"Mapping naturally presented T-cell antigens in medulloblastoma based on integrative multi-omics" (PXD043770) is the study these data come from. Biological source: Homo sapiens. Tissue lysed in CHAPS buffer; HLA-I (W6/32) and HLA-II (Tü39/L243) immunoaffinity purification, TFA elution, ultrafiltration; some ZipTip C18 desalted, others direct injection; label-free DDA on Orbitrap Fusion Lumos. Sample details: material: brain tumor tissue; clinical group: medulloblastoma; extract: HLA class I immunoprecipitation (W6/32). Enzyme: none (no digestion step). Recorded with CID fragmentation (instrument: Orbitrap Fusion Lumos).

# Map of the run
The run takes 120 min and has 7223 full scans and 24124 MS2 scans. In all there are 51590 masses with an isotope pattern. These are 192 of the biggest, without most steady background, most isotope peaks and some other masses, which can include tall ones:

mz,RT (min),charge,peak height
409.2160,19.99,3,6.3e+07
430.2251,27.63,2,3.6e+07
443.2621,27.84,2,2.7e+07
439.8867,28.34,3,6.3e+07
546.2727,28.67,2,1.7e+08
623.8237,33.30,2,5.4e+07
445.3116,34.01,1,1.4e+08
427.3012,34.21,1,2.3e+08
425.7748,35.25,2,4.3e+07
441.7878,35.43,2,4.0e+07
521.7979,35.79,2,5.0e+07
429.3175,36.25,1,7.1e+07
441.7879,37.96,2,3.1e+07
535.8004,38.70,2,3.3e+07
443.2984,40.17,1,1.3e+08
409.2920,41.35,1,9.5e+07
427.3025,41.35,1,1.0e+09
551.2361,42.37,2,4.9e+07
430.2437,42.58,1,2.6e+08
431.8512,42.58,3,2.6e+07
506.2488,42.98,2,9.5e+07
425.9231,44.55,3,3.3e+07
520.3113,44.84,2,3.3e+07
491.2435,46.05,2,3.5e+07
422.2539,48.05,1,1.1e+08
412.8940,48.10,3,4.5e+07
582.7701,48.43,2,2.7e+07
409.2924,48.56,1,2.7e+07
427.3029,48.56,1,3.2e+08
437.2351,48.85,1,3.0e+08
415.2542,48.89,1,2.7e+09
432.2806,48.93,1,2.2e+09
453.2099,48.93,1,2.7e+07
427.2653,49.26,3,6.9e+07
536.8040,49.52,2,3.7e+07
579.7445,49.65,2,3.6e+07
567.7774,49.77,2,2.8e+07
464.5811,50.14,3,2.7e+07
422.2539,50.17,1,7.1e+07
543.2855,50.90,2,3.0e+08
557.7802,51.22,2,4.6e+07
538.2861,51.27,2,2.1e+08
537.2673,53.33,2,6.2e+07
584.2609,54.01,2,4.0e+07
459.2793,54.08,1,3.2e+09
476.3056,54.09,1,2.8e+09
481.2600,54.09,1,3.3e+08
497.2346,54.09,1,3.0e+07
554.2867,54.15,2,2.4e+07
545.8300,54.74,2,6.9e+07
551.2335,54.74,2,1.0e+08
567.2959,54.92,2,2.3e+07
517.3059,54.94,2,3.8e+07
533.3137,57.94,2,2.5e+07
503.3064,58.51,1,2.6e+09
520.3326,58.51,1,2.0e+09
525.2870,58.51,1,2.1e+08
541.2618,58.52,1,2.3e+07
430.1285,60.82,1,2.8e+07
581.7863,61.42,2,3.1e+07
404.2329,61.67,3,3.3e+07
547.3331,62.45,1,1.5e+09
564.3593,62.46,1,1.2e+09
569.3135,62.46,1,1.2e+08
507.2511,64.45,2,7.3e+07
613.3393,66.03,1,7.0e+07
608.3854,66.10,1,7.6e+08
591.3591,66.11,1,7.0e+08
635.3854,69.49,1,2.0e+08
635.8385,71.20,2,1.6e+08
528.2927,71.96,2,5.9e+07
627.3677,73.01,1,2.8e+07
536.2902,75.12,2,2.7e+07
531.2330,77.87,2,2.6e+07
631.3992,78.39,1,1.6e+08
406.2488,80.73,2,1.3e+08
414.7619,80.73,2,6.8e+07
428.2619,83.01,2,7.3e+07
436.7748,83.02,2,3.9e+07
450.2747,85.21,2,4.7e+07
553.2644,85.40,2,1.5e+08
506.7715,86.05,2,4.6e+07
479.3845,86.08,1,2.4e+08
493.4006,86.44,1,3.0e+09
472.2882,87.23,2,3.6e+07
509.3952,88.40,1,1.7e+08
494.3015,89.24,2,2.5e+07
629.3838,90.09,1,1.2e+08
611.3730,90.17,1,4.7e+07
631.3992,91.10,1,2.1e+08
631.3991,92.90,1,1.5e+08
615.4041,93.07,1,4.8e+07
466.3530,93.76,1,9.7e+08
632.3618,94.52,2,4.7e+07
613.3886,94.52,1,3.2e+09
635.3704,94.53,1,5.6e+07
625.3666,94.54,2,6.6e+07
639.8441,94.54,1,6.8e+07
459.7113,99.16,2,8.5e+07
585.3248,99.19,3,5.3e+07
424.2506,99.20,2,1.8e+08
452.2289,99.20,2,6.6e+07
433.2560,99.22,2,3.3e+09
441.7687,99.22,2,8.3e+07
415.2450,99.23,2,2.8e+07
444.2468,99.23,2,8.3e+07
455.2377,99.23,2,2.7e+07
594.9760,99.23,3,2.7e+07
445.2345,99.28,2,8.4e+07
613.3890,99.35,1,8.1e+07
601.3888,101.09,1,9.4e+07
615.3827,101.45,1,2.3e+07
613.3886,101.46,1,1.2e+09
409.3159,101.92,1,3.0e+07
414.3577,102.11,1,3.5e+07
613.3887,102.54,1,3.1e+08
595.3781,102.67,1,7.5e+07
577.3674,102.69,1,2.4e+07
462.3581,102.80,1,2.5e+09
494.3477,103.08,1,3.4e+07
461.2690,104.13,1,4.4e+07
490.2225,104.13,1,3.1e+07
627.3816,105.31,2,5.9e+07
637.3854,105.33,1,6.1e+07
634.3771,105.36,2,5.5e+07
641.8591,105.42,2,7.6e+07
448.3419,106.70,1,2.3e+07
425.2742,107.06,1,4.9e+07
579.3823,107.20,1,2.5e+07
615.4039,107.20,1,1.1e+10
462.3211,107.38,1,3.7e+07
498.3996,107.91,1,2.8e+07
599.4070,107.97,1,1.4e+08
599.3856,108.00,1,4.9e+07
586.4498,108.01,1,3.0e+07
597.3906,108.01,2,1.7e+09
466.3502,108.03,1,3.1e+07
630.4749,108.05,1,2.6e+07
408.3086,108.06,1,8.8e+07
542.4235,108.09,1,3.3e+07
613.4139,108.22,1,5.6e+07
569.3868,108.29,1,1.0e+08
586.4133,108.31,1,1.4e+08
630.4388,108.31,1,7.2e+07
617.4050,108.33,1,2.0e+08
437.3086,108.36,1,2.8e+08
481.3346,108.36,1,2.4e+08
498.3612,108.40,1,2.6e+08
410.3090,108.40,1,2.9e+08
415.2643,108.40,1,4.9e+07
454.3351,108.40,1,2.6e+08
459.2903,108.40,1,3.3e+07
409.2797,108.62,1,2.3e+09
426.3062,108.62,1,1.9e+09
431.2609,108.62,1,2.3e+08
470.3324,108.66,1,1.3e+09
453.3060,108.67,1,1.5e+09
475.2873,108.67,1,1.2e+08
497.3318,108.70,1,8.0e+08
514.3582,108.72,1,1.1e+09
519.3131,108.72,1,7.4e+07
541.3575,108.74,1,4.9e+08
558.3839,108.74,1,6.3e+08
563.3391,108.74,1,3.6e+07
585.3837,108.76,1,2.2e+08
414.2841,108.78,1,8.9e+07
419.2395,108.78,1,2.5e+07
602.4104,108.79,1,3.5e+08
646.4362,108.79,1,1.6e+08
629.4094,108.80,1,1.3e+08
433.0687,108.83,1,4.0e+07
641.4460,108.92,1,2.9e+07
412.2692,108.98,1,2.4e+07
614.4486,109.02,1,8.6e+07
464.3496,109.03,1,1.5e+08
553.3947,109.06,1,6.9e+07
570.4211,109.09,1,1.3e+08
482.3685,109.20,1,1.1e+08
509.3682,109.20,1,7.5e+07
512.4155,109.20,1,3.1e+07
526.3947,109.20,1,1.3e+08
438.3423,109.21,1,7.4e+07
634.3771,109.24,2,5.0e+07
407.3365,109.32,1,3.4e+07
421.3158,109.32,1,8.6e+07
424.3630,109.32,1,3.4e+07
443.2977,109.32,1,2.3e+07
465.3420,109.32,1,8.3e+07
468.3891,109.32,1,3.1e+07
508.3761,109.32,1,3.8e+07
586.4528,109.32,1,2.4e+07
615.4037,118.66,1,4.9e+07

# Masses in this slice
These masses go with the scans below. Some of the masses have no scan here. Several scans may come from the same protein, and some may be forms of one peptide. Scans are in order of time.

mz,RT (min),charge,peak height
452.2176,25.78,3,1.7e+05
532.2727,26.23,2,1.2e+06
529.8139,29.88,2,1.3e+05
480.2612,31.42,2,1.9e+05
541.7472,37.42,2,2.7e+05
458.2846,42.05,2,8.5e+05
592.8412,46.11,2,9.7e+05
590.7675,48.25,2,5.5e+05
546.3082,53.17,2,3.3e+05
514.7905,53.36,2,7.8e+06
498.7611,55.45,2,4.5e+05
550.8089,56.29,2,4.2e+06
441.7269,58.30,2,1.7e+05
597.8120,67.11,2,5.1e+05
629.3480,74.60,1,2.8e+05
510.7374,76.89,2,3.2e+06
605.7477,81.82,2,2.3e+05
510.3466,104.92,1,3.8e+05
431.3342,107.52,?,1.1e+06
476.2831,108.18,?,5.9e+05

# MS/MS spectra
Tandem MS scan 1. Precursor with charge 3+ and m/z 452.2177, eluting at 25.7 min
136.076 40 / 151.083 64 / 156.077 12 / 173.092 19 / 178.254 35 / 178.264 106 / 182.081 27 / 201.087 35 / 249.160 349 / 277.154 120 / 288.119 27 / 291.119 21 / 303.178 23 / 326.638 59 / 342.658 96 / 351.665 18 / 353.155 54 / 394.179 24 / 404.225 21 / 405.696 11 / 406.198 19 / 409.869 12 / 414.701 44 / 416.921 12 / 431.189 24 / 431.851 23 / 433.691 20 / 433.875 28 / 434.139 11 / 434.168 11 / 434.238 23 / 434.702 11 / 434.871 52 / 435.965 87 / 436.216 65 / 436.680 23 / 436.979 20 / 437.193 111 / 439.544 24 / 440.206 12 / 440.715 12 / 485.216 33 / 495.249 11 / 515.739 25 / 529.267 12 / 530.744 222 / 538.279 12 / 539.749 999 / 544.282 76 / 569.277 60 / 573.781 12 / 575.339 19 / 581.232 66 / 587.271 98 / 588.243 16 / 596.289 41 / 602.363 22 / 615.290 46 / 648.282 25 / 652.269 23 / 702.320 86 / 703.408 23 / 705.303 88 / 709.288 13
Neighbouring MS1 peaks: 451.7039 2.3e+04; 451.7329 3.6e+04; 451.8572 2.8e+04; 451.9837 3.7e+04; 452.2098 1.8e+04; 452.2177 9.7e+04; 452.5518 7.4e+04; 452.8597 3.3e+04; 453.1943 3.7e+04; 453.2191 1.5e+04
Marked peaks: 136.08 -> immonium Y, 173.09 -> internal TA, 249.16 -> a2, 277.15 -> b2, 288.12 -> internal TGE, 303.18 -> y3, 404.23 -> y4, 405.70 -> y8-H2O^2, 414.70 -> y8^2, 530.74 -> y10-H2O^2, 539.75 -> y10^2, 596.29 -> y11^2
What it could be:
* YIYSHTGETAGR (fairly confident)
Probable co-eluting peptide: HEAQDAGYRM(ox)Y, 3+, precursor 452.86. Ions: 182.08 -> y1, 485.22 -> y3, 581.23 -> b5, 648.28 -> y4, 652.27 -> b6, 705.30 -> y5, 709.29 -> b7

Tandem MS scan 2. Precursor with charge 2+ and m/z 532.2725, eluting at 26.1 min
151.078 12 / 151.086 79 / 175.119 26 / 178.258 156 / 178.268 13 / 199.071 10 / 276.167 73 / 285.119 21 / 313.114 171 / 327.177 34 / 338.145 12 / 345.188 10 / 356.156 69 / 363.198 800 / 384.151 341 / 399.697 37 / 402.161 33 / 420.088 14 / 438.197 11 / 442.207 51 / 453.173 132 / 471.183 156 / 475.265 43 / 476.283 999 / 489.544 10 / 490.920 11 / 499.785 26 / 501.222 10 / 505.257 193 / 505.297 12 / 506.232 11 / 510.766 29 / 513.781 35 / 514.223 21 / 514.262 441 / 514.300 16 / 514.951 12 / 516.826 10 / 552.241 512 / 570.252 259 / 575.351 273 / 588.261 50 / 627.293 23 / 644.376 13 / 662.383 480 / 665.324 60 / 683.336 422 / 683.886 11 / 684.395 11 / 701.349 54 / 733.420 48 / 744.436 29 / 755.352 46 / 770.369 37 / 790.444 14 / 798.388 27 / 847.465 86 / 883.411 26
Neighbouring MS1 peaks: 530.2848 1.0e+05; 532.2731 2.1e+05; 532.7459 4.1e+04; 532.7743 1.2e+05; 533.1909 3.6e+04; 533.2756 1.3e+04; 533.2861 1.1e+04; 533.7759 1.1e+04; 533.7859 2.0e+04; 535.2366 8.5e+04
Marked peaks: 175.12 -> y1, 199.07 -> b2-H2O, 276.17 -> y2, 313.11 -> b4-H2O, 345.19 -> y3-H2O, 363.20 -> y3, 384.15 -> b5-H2O, 402.16 -> b5, 471.18 -> b6-H2O, 476.28 -> y4, 570.25 -> b7-H2O, 575.35 -> y5, 588.26 -> b7, 644.38 -> y6-H2O, 662.38 -> y6, 683.34 -> b8-H2O, 701.35 -> b8, 733.42 -> y7, 770.37 -> b9-H2O, 790.44 -> y8, 847.47 -> y9
What it could be:
* ESGGASVISTR (confident)

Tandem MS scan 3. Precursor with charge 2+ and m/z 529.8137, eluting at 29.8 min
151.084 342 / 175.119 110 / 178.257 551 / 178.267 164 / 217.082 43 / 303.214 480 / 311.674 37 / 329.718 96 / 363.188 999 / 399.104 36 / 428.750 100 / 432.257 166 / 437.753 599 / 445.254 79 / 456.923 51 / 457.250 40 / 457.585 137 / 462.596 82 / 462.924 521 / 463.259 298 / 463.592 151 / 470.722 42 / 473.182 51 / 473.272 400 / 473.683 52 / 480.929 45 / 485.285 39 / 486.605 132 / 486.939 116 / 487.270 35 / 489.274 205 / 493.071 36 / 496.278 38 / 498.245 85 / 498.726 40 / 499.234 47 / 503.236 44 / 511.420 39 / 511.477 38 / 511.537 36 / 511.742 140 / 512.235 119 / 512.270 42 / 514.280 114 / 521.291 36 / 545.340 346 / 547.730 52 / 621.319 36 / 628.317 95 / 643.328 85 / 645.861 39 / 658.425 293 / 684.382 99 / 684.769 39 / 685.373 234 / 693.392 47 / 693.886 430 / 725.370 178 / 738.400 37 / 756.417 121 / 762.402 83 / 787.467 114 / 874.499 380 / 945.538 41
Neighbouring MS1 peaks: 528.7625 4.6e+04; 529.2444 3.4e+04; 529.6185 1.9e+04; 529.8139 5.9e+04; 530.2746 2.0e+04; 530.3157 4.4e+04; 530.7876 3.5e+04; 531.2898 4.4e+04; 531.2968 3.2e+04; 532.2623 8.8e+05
Marked peaks: 175.12 -> y1, 303.21 -> y2, 329.72 -> y5^2, 428.75 -> y7-H2O^2, 432.26 -> y3, 437.75 -> y7^2, 473.27 -> y8^2, 496.28 -> b5-H2O, 545.34 -> y4, 658.43 -> y5, 738.40 -> b7-H2O, 756.42 -> b7, 787.47 -> y6, 874.50 -> y7, 945.54 -> y8
What it could be:
* IASELIEKR (confident)

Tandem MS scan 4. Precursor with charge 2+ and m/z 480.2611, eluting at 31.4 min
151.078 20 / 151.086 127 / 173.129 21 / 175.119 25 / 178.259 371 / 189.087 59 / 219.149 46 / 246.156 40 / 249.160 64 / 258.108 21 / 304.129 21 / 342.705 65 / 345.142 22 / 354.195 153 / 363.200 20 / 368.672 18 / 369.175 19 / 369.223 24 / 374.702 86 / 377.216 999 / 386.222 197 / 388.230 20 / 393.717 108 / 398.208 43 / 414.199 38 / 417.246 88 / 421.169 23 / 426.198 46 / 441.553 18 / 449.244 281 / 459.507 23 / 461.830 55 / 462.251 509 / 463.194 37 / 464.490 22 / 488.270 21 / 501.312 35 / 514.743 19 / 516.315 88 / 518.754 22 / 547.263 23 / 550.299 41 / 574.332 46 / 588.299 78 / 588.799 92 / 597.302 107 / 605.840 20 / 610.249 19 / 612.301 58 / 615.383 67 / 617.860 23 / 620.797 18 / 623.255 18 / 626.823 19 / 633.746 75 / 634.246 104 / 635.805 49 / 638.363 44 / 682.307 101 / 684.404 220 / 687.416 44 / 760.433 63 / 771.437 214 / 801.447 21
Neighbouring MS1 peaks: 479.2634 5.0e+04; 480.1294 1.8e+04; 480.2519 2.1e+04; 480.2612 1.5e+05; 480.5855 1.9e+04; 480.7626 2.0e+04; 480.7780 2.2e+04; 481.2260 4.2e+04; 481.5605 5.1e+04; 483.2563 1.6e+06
Marked peaks: 175.12 -> y1, 345.14 -> b4, 417.25 -> y3, 426.20 -> b5-H2O, 516.32 -> y4, 615.38 -> y5, 801.45 -> y7
What it could be:
* GTGEVVLER (fairly confident)

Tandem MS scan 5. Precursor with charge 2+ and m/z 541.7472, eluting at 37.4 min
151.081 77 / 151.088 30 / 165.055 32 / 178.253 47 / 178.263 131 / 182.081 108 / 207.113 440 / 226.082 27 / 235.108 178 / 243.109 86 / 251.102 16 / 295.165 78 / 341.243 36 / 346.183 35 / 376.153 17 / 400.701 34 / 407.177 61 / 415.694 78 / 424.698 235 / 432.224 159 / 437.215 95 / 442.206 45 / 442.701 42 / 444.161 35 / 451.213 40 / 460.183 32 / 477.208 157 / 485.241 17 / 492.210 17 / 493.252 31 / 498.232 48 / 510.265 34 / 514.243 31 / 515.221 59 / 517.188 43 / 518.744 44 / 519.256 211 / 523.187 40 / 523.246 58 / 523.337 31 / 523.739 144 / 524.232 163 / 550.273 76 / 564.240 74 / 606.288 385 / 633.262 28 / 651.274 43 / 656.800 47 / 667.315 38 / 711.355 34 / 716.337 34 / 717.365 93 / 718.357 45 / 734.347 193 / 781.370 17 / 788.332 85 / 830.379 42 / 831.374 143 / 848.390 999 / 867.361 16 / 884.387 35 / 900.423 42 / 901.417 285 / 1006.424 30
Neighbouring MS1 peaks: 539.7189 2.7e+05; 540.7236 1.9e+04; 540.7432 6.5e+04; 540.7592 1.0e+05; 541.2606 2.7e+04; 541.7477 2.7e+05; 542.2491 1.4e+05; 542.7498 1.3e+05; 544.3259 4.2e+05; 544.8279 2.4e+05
Marked peaks: 182.08 -> y1, 207.11 -> a2, 235.11 -> b2, 243.11 -> internal NQ, 295.17 -> y2, 415.69 -> y7-H2O^2, 424.70 -> y7^2, 432.22 -> y3, 442.21 -> b8-H2O^2, 442.70 -> b8-NH3^2, 451.21 -> b8^2, 460.18 -> b4-NH3, 477.21 -> b4, 498.23 -> y8^2, 519.26 -> y4, 564.24 -> b5, 606.29 -> y5, 633.26 -> b6-H2O, 651.27 -> b6, 716.34 -> y6-H2O, 734.35 -> y6, 788.33 -> b7, 830.38 -> y7-H2O, 848.39 -> y7, 884.39 -> b8-NH3, 901.42 -> b8
What it could be:
* SFNQSSHLY (confident)

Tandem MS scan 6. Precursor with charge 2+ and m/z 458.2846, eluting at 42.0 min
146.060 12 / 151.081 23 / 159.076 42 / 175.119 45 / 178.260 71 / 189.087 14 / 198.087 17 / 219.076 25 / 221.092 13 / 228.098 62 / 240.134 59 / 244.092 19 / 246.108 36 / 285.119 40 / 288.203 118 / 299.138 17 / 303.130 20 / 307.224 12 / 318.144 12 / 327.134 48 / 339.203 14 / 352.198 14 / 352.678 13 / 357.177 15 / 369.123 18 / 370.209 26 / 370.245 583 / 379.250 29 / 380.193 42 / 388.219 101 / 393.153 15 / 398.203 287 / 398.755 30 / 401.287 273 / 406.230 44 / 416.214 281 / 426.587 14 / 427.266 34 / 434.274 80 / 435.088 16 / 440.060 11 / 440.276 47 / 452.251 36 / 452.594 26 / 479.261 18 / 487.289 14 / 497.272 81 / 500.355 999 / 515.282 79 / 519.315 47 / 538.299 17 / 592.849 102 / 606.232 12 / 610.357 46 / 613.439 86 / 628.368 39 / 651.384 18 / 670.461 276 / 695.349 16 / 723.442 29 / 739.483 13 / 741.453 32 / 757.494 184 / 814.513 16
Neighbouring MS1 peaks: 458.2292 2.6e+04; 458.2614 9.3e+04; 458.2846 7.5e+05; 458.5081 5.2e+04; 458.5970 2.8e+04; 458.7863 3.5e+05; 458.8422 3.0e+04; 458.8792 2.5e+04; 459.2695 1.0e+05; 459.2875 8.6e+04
Marked peaks: 159.08 -> b2, 175.12 -> y1, 228.10 -> b3-H2O, 246.11 -> b3, 285.12 -> b4-H2O, 288.20 -> y2, 303.13 -> b4, 307.22 -> y5^2, 370.25 -> y7-H2O^2, 379.25 -> y7^2, 388.22 -> a5, 398.20 -> b5-H2O, 398.76 -> y8-H2O^2, 401.29 -> y3, 416.21 -> b5, 487.29 -> a6, 497.27 -> b6-H2O, 500.36 -> y4, 515.28 -> b6, 610.36 -> b7-H2O, 613.44 -> y5, 628.37 -> b7, 670.46 -> y6, 723.44 -> b8-H2O, 739.48 -> y7-H2O, 741.45 -> b8, 757.49 -> y7, 814.51 -> y8
What it could be:
* TGSGIVIIR (confident)

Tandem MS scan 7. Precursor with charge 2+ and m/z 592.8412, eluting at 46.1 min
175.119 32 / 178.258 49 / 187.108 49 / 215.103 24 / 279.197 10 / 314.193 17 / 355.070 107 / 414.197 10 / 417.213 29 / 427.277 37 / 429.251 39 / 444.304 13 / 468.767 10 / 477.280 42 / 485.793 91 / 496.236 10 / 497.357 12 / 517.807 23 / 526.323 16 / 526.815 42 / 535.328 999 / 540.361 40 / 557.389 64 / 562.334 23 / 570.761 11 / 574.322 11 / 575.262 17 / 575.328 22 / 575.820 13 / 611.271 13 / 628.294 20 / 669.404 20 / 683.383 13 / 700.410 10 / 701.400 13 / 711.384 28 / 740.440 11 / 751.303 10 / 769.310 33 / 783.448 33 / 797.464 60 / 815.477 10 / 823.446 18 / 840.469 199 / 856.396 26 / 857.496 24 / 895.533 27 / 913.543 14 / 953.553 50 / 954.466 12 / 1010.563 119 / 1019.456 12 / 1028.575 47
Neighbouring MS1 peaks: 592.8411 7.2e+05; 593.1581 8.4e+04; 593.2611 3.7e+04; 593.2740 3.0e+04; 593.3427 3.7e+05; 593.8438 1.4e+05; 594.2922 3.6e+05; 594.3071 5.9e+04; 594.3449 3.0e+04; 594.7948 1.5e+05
Marked peaks: 175.12 -> y1, 187.11 -> a2, 215.10 -> b2, 314.19 -> y2-NH3, 414.20 -> internal IGNE, 427.28 -> y3-NH3, 429.25 -> y7^2, 444.30 -> y3, 477.28 -> y8-NH3^2, 485.79 -> y8^2, 526.32 -> y9-H2O^2, 526.82 -> y9-NH3^2, 535.33 -> y9^2, 540.36 -> y4-NH3, 557.39 -> y4, 611.27 -> b6-NH3, 628.29 -> b6, 669.40 -> y5-NH3, 783.45 -> y6-NH3, 840.47 -> y7-NH3, 857.50 -> y7, 953.55 -> y8-NH3, 1010.56 -> b9
What it could be:
* DVIGNEILRR (confident)

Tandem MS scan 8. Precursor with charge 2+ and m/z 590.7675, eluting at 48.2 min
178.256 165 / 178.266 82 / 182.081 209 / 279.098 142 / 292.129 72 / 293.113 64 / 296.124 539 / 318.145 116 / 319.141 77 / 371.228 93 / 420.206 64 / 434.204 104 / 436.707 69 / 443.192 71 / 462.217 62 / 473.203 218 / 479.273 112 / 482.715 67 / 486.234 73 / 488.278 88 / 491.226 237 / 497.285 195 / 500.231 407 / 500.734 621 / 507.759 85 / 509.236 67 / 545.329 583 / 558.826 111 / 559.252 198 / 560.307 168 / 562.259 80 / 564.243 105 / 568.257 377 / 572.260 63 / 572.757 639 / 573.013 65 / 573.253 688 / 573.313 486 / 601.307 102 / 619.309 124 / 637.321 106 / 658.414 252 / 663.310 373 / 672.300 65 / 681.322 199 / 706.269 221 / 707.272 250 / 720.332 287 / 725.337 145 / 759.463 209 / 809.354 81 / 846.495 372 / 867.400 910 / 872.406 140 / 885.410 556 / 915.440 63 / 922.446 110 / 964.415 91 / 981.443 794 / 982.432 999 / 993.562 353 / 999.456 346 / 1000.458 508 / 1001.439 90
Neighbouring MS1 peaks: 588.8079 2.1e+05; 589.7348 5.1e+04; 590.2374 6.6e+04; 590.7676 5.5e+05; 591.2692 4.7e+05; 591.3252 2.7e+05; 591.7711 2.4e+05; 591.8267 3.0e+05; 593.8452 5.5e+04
Marked peaks: 182.08 -> y1, 279.10 -> y2-NH3, 296.12 -> y2, 319.14 -> internal GFN, 434.20 -> b8-H2O^2, 443.19 -> y3, 491.23 -> b4-H2O, 500.23 -> b9^2, 509.24 -> b4, 562.26 -> b5-H2O, 663.31 -> b6-H2O, 672.30 -> y6, 681.32 -> b6, 720.33 -> b7-H2O, 809.35 -> y7, 867.40 -> b8-H2O, 885.41 -> b8, 922.45 -> y8, 981.44 -> b9-H2O, 982.43 -> b9-NH3, 999.46 -> b9
What it could be:
* EEIHATGFNY (confident)

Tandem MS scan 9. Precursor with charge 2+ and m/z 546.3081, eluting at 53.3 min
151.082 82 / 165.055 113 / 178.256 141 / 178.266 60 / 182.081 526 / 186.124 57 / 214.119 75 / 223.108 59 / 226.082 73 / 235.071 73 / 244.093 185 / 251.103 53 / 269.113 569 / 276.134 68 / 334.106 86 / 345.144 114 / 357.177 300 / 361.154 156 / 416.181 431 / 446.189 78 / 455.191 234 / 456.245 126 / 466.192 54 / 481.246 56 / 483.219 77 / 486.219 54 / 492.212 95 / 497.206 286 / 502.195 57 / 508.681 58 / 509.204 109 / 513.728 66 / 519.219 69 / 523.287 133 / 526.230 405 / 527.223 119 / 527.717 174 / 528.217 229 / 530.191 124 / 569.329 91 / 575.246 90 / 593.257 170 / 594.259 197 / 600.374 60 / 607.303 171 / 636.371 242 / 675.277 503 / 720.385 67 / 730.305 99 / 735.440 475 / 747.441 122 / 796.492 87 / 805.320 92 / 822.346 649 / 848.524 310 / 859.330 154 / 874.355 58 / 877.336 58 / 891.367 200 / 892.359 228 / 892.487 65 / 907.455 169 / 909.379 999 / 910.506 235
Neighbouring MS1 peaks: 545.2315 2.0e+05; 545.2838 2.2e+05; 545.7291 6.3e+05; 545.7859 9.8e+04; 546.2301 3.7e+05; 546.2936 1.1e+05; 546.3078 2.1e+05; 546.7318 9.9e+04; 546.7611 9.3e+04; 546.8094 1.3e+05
Marked peaks: 182.08 -> y1, 226.08 -> b2-H2O, 244.09 -> b2, 357.18 -> b3, 456.25 -> b4, 523.29 -> y4, 569.33 -> b5, 636.37 -> y5, 735.44 -> y6, 796.49 -> b7, 848.52 -> y7
What it could be:
* NEIVLKVNY (confident)
Probable co-eluting peptide: NVM(ox)GEQFSY, 2+, precursor 545.73. Ions: 214.12 -> b2, 269.11 -> y2, 361.15 -> b3, 416.18 -> y3, 675.28 -> b6, 730.31 -> y6, 822.35 -> b7, 877.34 -> y7, 909.38 -> b8

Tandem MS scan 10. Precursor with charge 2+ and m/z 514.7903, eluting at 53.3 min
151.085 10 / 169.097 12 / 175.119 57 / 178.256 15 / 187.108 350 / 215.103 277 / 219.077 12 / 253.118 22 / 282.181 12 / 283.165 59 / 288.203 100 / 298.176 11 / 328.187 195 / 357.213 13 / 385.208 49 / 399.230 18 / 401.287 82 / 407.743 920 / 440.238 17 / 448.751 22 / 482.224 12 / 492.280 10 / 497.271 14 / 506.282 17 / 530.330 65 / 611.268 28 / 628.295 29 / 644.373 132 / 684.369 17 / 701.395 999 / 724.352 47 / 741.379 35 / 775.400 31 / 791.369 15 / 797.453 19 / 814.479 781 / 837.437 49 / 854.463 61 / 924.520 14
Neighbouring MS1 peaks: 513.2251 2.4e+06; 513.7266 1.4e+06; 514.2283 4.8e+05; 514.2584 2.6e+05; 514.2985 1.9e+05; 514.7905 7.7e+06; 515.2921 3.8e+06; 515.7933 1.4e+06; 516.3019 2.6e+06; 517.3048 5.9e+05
Relative to scan 7, this peptide measures about 156.10 Da lighter. Recurring here: that scan's b2, b6 and y1. Moved by the same mass, divided by the ion's charge: scan 7's b9 to 854.46 (b8 here), y3 to 288.20 (y2 here), y4 to 401.29 (y3 here), y7 to 701.40 (y6 here), y8^2 to 407.74 (y7^2 here).
Marked peaks: 175.12 -> y1, 187.11 -> a2, 215.10 -> b2, 288.20 -> y2, 328.19 -> b3, 357.21 -> a4, 385.21 -> b4, 399.23 -> y7-NH3^2, 401.29 -> y3, 407.74 -> y7^2, 482.22 -> b5-NH3, 506.28 -> prec-NH3^2, 530.33 -> y4, 611.27 -> b6-NH3, 628.30 -> b6, 644.37 -> y5, 684.37 -> y6-NH3, 701.40 -> y6, 724.35 -> b7-NH3, 741.38 -> b7, 797.45 -> y7-NH3, 814.48 -> y7, 837.44 -> b8-NH3, 854.46 -> b8
What it could be:
* DVIGNEILR (confident)

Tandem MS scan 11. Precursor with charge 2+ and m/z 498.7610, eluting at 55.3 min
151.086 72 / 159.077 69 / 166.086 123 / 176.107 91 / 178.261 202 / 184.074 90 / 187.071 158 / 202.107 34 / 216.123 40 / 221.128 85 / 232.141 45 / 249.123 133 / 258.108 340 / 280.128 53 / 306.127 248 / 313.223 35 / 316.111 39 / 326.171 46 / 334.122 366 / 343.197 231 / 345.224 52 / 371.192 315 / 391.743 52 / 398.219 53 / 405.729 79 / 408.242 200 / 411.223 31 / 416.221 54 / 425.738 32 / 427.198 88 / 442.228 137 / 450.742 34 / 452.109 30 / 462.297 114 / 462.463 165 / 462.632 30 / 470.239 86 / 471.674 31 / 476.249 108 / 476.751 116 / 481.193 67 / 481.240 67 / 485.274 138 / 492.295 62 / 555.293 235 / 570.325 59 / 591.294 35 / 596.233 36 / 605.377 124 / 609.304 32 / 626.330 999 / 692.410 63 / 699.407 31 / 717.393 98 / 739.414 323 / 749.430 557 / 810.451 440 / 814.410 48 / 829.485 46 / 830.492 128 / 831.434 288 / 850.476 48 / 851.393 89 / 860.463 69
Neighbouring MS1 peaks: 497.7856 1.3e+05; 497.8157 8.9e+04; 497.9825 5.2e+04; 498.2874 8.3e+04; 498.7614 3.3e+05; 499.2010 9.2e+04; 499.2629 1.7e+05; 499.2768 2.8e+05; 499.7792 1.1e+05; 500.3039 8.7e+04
Marked peaks: 159.08 -> a2, 166.09 -> y1, 187.07 -> b2, 258.11 -> b3, 280.13 -> y2, 313.22 -> internal IAK, 343.20 -> a4, 371.19 -> b4, 405.73 -> y7^2, 416.22 -> b8^2, 427.20 -> y3, 442.23 -> b5, 555.29 -> y4, 570.33 -> b6, 609.30 -> y5-NH3, 626.33 -> y5, 717.39 -> b7, 739.41 -> y6, 810.45 -> y7, 814.41 -> b8-NH3, 831.43 -> b8
What it could be:
* GEAIAKFNF (confident)
Probable co-eluting peptide: FTGSIFIGR, 2+, precursor 499.28. Ions: 232.14 -> y2, 249.12 -> b2, 345.22 -> y3, 492.30 -> y4, 605.38 -> y5, 692.41 -> y6, 749.43 -> y7, 850.48 -> y8

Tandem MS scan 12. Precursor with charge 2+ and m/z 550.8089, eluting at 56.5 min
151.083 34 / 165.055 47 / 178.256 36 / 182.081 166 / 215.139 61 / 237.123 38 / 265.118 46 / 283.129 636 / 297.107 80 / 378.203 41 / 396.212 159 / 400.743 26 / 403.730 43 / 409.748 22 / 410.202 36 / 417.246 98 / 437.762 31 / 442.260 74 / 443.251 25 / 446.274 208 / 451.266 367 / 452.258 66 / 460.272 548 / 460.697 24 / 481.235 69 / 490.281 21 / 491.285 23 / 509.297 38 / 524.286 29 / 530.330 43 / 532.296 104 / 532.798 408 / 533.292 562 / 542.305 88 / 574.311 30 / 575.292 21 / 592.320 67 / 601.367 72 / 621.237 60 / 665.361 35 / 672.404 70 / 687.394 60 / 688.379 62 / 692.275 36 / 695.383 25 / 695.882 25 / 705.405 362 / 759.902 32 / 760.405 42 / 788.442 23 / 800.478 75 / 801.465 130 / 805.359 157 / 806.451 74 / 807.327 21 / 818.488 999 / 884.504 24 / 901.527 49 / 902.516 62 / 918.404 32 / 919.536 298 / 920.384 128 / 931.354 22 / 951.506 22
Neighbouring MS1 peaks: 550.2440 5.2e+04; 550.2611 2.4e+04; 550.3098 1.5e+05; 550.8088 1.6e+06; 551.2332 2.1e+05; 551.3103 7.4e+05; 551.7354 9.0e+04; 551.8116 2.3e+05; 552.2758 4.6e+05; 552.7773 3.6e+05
Marked peaks: 182.08 -> y1, 215.14 -> internal LT, 265.12 -> y2-H2O, 283.13 -> y2, 378.20 -> y3-H2O, 396.21 -> y3, 400.74 -> b7-H2O^2, 409.75 -> b7^2, 451.27 -> b8-H2O^2, 460.27 -> b8^2, 491.29 -> y4-H2O, 509.30 -> y4, 574.31 -> b5-H2O, 575.29 -> b5-NH3, 592.32 -> b5, 687.39 -> b6-H2O, 688.38 -> b6-NH3, 705.41 -> b6, 800.48 -> b7-H2O, 801.47 -> b7-NH3, 818.49 -> b7, 901.53 -> b8-H2O, 902.52 -> b8-NH3, 919.54 -> b8
What it could be:
* QVHNLLLTY (confident)

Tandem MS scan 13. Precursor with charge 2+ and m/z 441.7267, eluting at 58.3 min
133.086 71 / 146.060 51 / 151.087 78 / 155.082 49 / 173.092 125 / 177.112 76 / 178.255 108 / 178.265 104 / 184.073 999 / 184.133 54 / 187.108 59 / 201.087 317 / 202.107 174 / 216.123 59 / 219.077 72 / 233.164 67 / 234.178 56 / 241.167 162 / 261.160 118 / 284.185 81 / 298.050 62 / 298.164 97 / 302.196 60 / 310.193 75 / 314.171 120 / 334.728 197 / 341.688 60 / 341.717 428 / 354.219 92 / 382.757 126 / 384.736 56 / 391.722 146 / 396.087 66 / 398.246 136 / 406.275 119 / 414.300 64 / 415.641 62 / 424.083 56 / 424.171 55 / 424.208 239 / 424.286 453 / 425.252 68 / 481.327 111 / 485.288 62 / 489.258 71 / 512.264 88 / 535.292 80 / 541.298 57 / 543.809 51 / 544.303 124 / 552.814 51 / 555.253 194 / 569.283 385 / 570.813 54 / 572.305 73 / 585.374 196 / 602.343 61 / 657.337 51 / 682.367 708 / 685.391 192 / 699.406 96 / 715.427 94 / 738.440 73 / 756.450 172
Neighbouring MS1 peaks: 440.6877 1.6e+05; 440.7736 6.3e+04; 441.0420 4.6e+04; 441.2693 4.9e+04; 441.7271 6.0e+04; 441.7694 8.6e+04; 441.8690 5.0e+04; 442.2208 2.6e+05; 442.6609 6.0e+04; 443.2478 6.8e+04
Marked peaks: 173.09 -> a2, 201.09 -> b2, 314.17 -> b3, 341.69 -> y6^2, 512.26 -> y4, 541.30 -> b6, 569.28 -> y5, 682.37 -> y6
What it could be:
* AELGGLHW (fairly confident)

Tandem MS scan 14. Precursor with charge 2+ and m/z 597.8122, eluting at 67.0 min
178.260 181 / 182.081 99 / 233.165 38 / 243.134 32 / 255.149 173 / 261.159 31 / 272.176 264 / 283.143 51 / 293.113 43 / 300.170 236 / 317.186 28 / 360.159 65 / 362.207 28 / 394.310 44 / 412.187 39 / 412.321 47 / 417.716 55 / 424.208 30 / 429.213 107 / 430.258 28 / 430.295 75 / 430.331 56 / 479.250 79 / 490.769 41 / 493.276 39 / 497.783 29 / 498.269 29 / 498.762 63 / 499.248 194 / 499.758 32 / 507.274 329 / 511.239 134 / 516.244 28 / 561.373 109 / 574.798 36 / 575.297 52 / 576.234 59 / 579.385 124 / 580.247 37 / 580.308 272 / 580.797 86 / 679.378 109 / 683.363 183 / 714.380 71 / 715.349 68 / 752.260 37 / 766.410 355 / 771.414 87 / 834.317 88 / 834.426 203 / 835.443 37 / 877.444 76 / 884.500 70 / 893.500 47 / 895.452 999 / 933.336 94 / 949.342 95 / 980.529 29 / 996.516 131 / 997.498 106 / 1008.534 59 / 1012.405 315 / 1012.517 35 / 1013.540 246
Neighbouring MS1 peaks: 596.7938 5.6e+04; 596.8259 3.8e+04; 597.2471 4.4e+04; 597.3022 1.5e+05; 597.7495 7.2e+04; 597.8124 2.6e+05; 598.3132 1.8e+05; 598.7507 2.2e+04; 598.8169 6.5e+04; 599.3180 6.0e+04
Marked peaks: 182.08 -> y1, 243.13 -> internal LE, 272.18 -> a2, 293.11 -> y2-H2O, 300.17 -> b2, 424.21 -> y3, 429.21 -> b3, 498.27 -> b8-H2O^2, 498.76 -> b8-NH3^2, 507.27 -> b8^2, 516.24 -> b4, 580.31 -> y4, 679.38 -> y5, 766.41 -> y6, 771.41 -> b6, 877.44 -> y7-H2O, 884.50 -> b7, 895.45 -> y7, 996.52 -> b8-NH3, 1008.53 -> y8, 1013.54 -> b8
What it could be:
* WLESVRLEY (confident)

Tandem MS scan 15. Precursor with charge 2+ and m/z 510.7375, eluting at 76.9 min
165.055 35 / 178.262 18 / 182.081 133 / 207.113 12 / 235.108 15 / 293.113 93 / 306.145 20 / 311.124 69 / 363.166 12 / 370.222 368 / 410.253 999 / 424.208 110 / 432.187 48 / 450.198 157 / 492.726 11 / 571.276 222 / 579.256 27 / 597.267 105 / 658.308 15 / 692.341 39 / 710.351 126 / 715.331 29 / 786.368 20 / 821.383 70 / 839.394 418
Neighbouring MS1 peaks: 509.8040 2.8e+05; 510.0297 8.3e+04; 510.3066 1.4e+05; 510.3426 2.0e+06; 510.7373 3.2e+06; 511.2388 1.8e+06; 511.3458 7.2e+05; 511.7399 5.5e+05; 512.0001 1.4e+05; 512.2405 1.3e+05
Marked peaks: 182.08 -> y1, 207.11 -> a2, 235.11 -> b2, 293.11 -> y2-H2O, 306.15 -> b3, 311.12 -> y2, 363.17 -> b4, 424.21 -> y3, 432.19 -> b5-H2O, 450.20 -> b5, 571.28 -> y4, 579.26 -> b6-H2O, 597.27 -> b6, 658.31 -> y5, 692.34 -> b7-H2O, 710.35 -> b7, 715.33 -> y6, 786.37 -> y7, 821.38 -> b8-H2O, 839.39 -> b8
What it could be:
* SFAGSFLEY (confident)

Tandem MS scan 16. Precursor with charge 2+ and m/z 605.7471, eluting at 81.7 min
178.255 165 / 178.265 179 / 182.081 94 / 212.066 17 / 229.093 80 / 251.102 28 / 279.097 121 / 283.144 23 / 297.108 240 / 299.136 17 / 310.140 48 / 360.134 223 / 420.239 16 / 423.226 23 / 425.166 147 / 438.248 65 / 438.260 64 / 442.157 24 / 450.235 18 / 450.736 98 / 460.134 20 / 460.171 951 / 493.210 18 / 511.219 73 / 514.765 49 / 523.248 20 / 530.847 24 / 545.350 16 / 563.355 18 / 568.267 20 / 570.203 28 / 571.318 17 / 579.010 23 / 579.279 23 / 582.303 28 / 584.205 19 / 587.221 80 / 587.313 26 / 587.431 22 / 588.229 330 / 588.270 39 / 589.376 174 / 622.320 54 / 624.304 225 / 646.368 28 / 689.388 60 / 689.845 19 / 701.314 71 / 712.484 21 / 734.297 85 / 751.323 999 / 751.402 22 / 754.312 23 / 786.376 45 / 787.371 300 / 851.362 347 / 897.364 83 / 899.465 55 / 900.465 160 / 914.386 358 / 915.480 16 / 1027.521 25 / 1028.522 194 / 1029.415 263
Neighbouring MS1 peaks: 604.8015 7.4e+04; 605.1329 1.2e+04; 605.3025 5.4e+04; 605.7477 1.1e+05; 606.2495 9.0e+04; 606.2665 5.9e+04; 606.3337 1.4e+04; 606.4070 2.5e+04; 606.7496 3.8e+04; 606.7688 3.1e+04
Marked peaks: 182.08 -> y1, 212.07 -> b2-NH3, 229.09 -> b2, 279.10 -> y2-H2O, 297.11 -> y2, 360.13 -> b3, 442.16 -> y3-H2O, 460.17 -> y3, 734.30 -> b6-NH3, 751.32 -> b6, 754.31 -> y5, 851.36 -> y6, 897.36 -> b7-NH3, 914.39 -> b7, 1029.42 -> b8
What it could be:
* NNMPFFYDY (confident)
Probable co-eluting peptide: SFFEIYNEY, 2+, precursor 606.27. Ions: 425.17 -> y3, 511.22 -> b4, 588.23 -> y4, 624.30 -> b5, 701.31 -> y5, 787.37 -> b6

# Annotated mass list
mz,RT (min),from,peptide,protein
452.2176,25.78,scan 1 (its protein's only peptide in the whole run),YIYSHTGETAGR,TGFBR3 (rests on one peptide)
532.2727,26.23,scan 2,ESGGASVISTR,SUN2
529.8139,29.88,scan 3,IASELIEKR,MYD88
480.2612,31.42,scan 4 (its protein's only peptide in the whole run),GTGEVVLER,IFT57 (rests on one peptide)
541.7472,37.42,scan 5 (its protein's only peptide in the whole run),SFNQSSHLY,ZNF235 (rests on one peptide)
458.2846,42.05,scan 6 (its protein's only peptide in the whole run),TGSGIVIIR,TLCD3A (rests on one peptide)
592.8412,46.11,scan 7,DVIGNEILRR,CLIP3
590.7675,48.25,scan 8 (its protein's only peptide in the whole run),EEIHATGFNY,NPEPPSL1 (or a close relative) (rests on one peptide)
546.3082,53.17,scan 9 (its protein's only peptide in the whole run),NEIVLKVNY,MAPKAP1 (rests on one peptide)
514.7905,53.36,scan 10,DVIGNEILR,CLIP3
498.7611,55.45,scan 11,GEAIAKFNF,SORBS1
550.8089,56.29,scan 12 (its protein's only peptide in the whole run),QVHNLLLTY,ARL6IP1 (rests on one peptide)
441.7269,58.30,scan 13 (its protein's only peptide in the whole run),AELGGLHW,ROBO4 (rests on one peptide)
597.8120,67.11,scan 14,WLESVRLEY,PRPF6
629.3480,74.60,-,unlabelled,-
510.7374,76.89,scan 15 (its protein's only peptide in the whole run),SFAGSFLEY,PWWP3A (rests on one peptide)
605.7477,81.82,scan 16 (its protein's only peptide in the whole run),NNMPFFYDY,HECTD4 (rests on one peptide)
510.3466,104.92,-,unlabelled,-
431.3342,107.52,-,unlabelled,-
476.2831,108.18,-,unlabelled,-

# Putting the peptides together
- Scans 7 and 10: 2 peptides of CAP-Gly domain-containing linker protein 3 (CLIP3, Q96DZ5). These scans cover residues 97-106 of its 547 residues.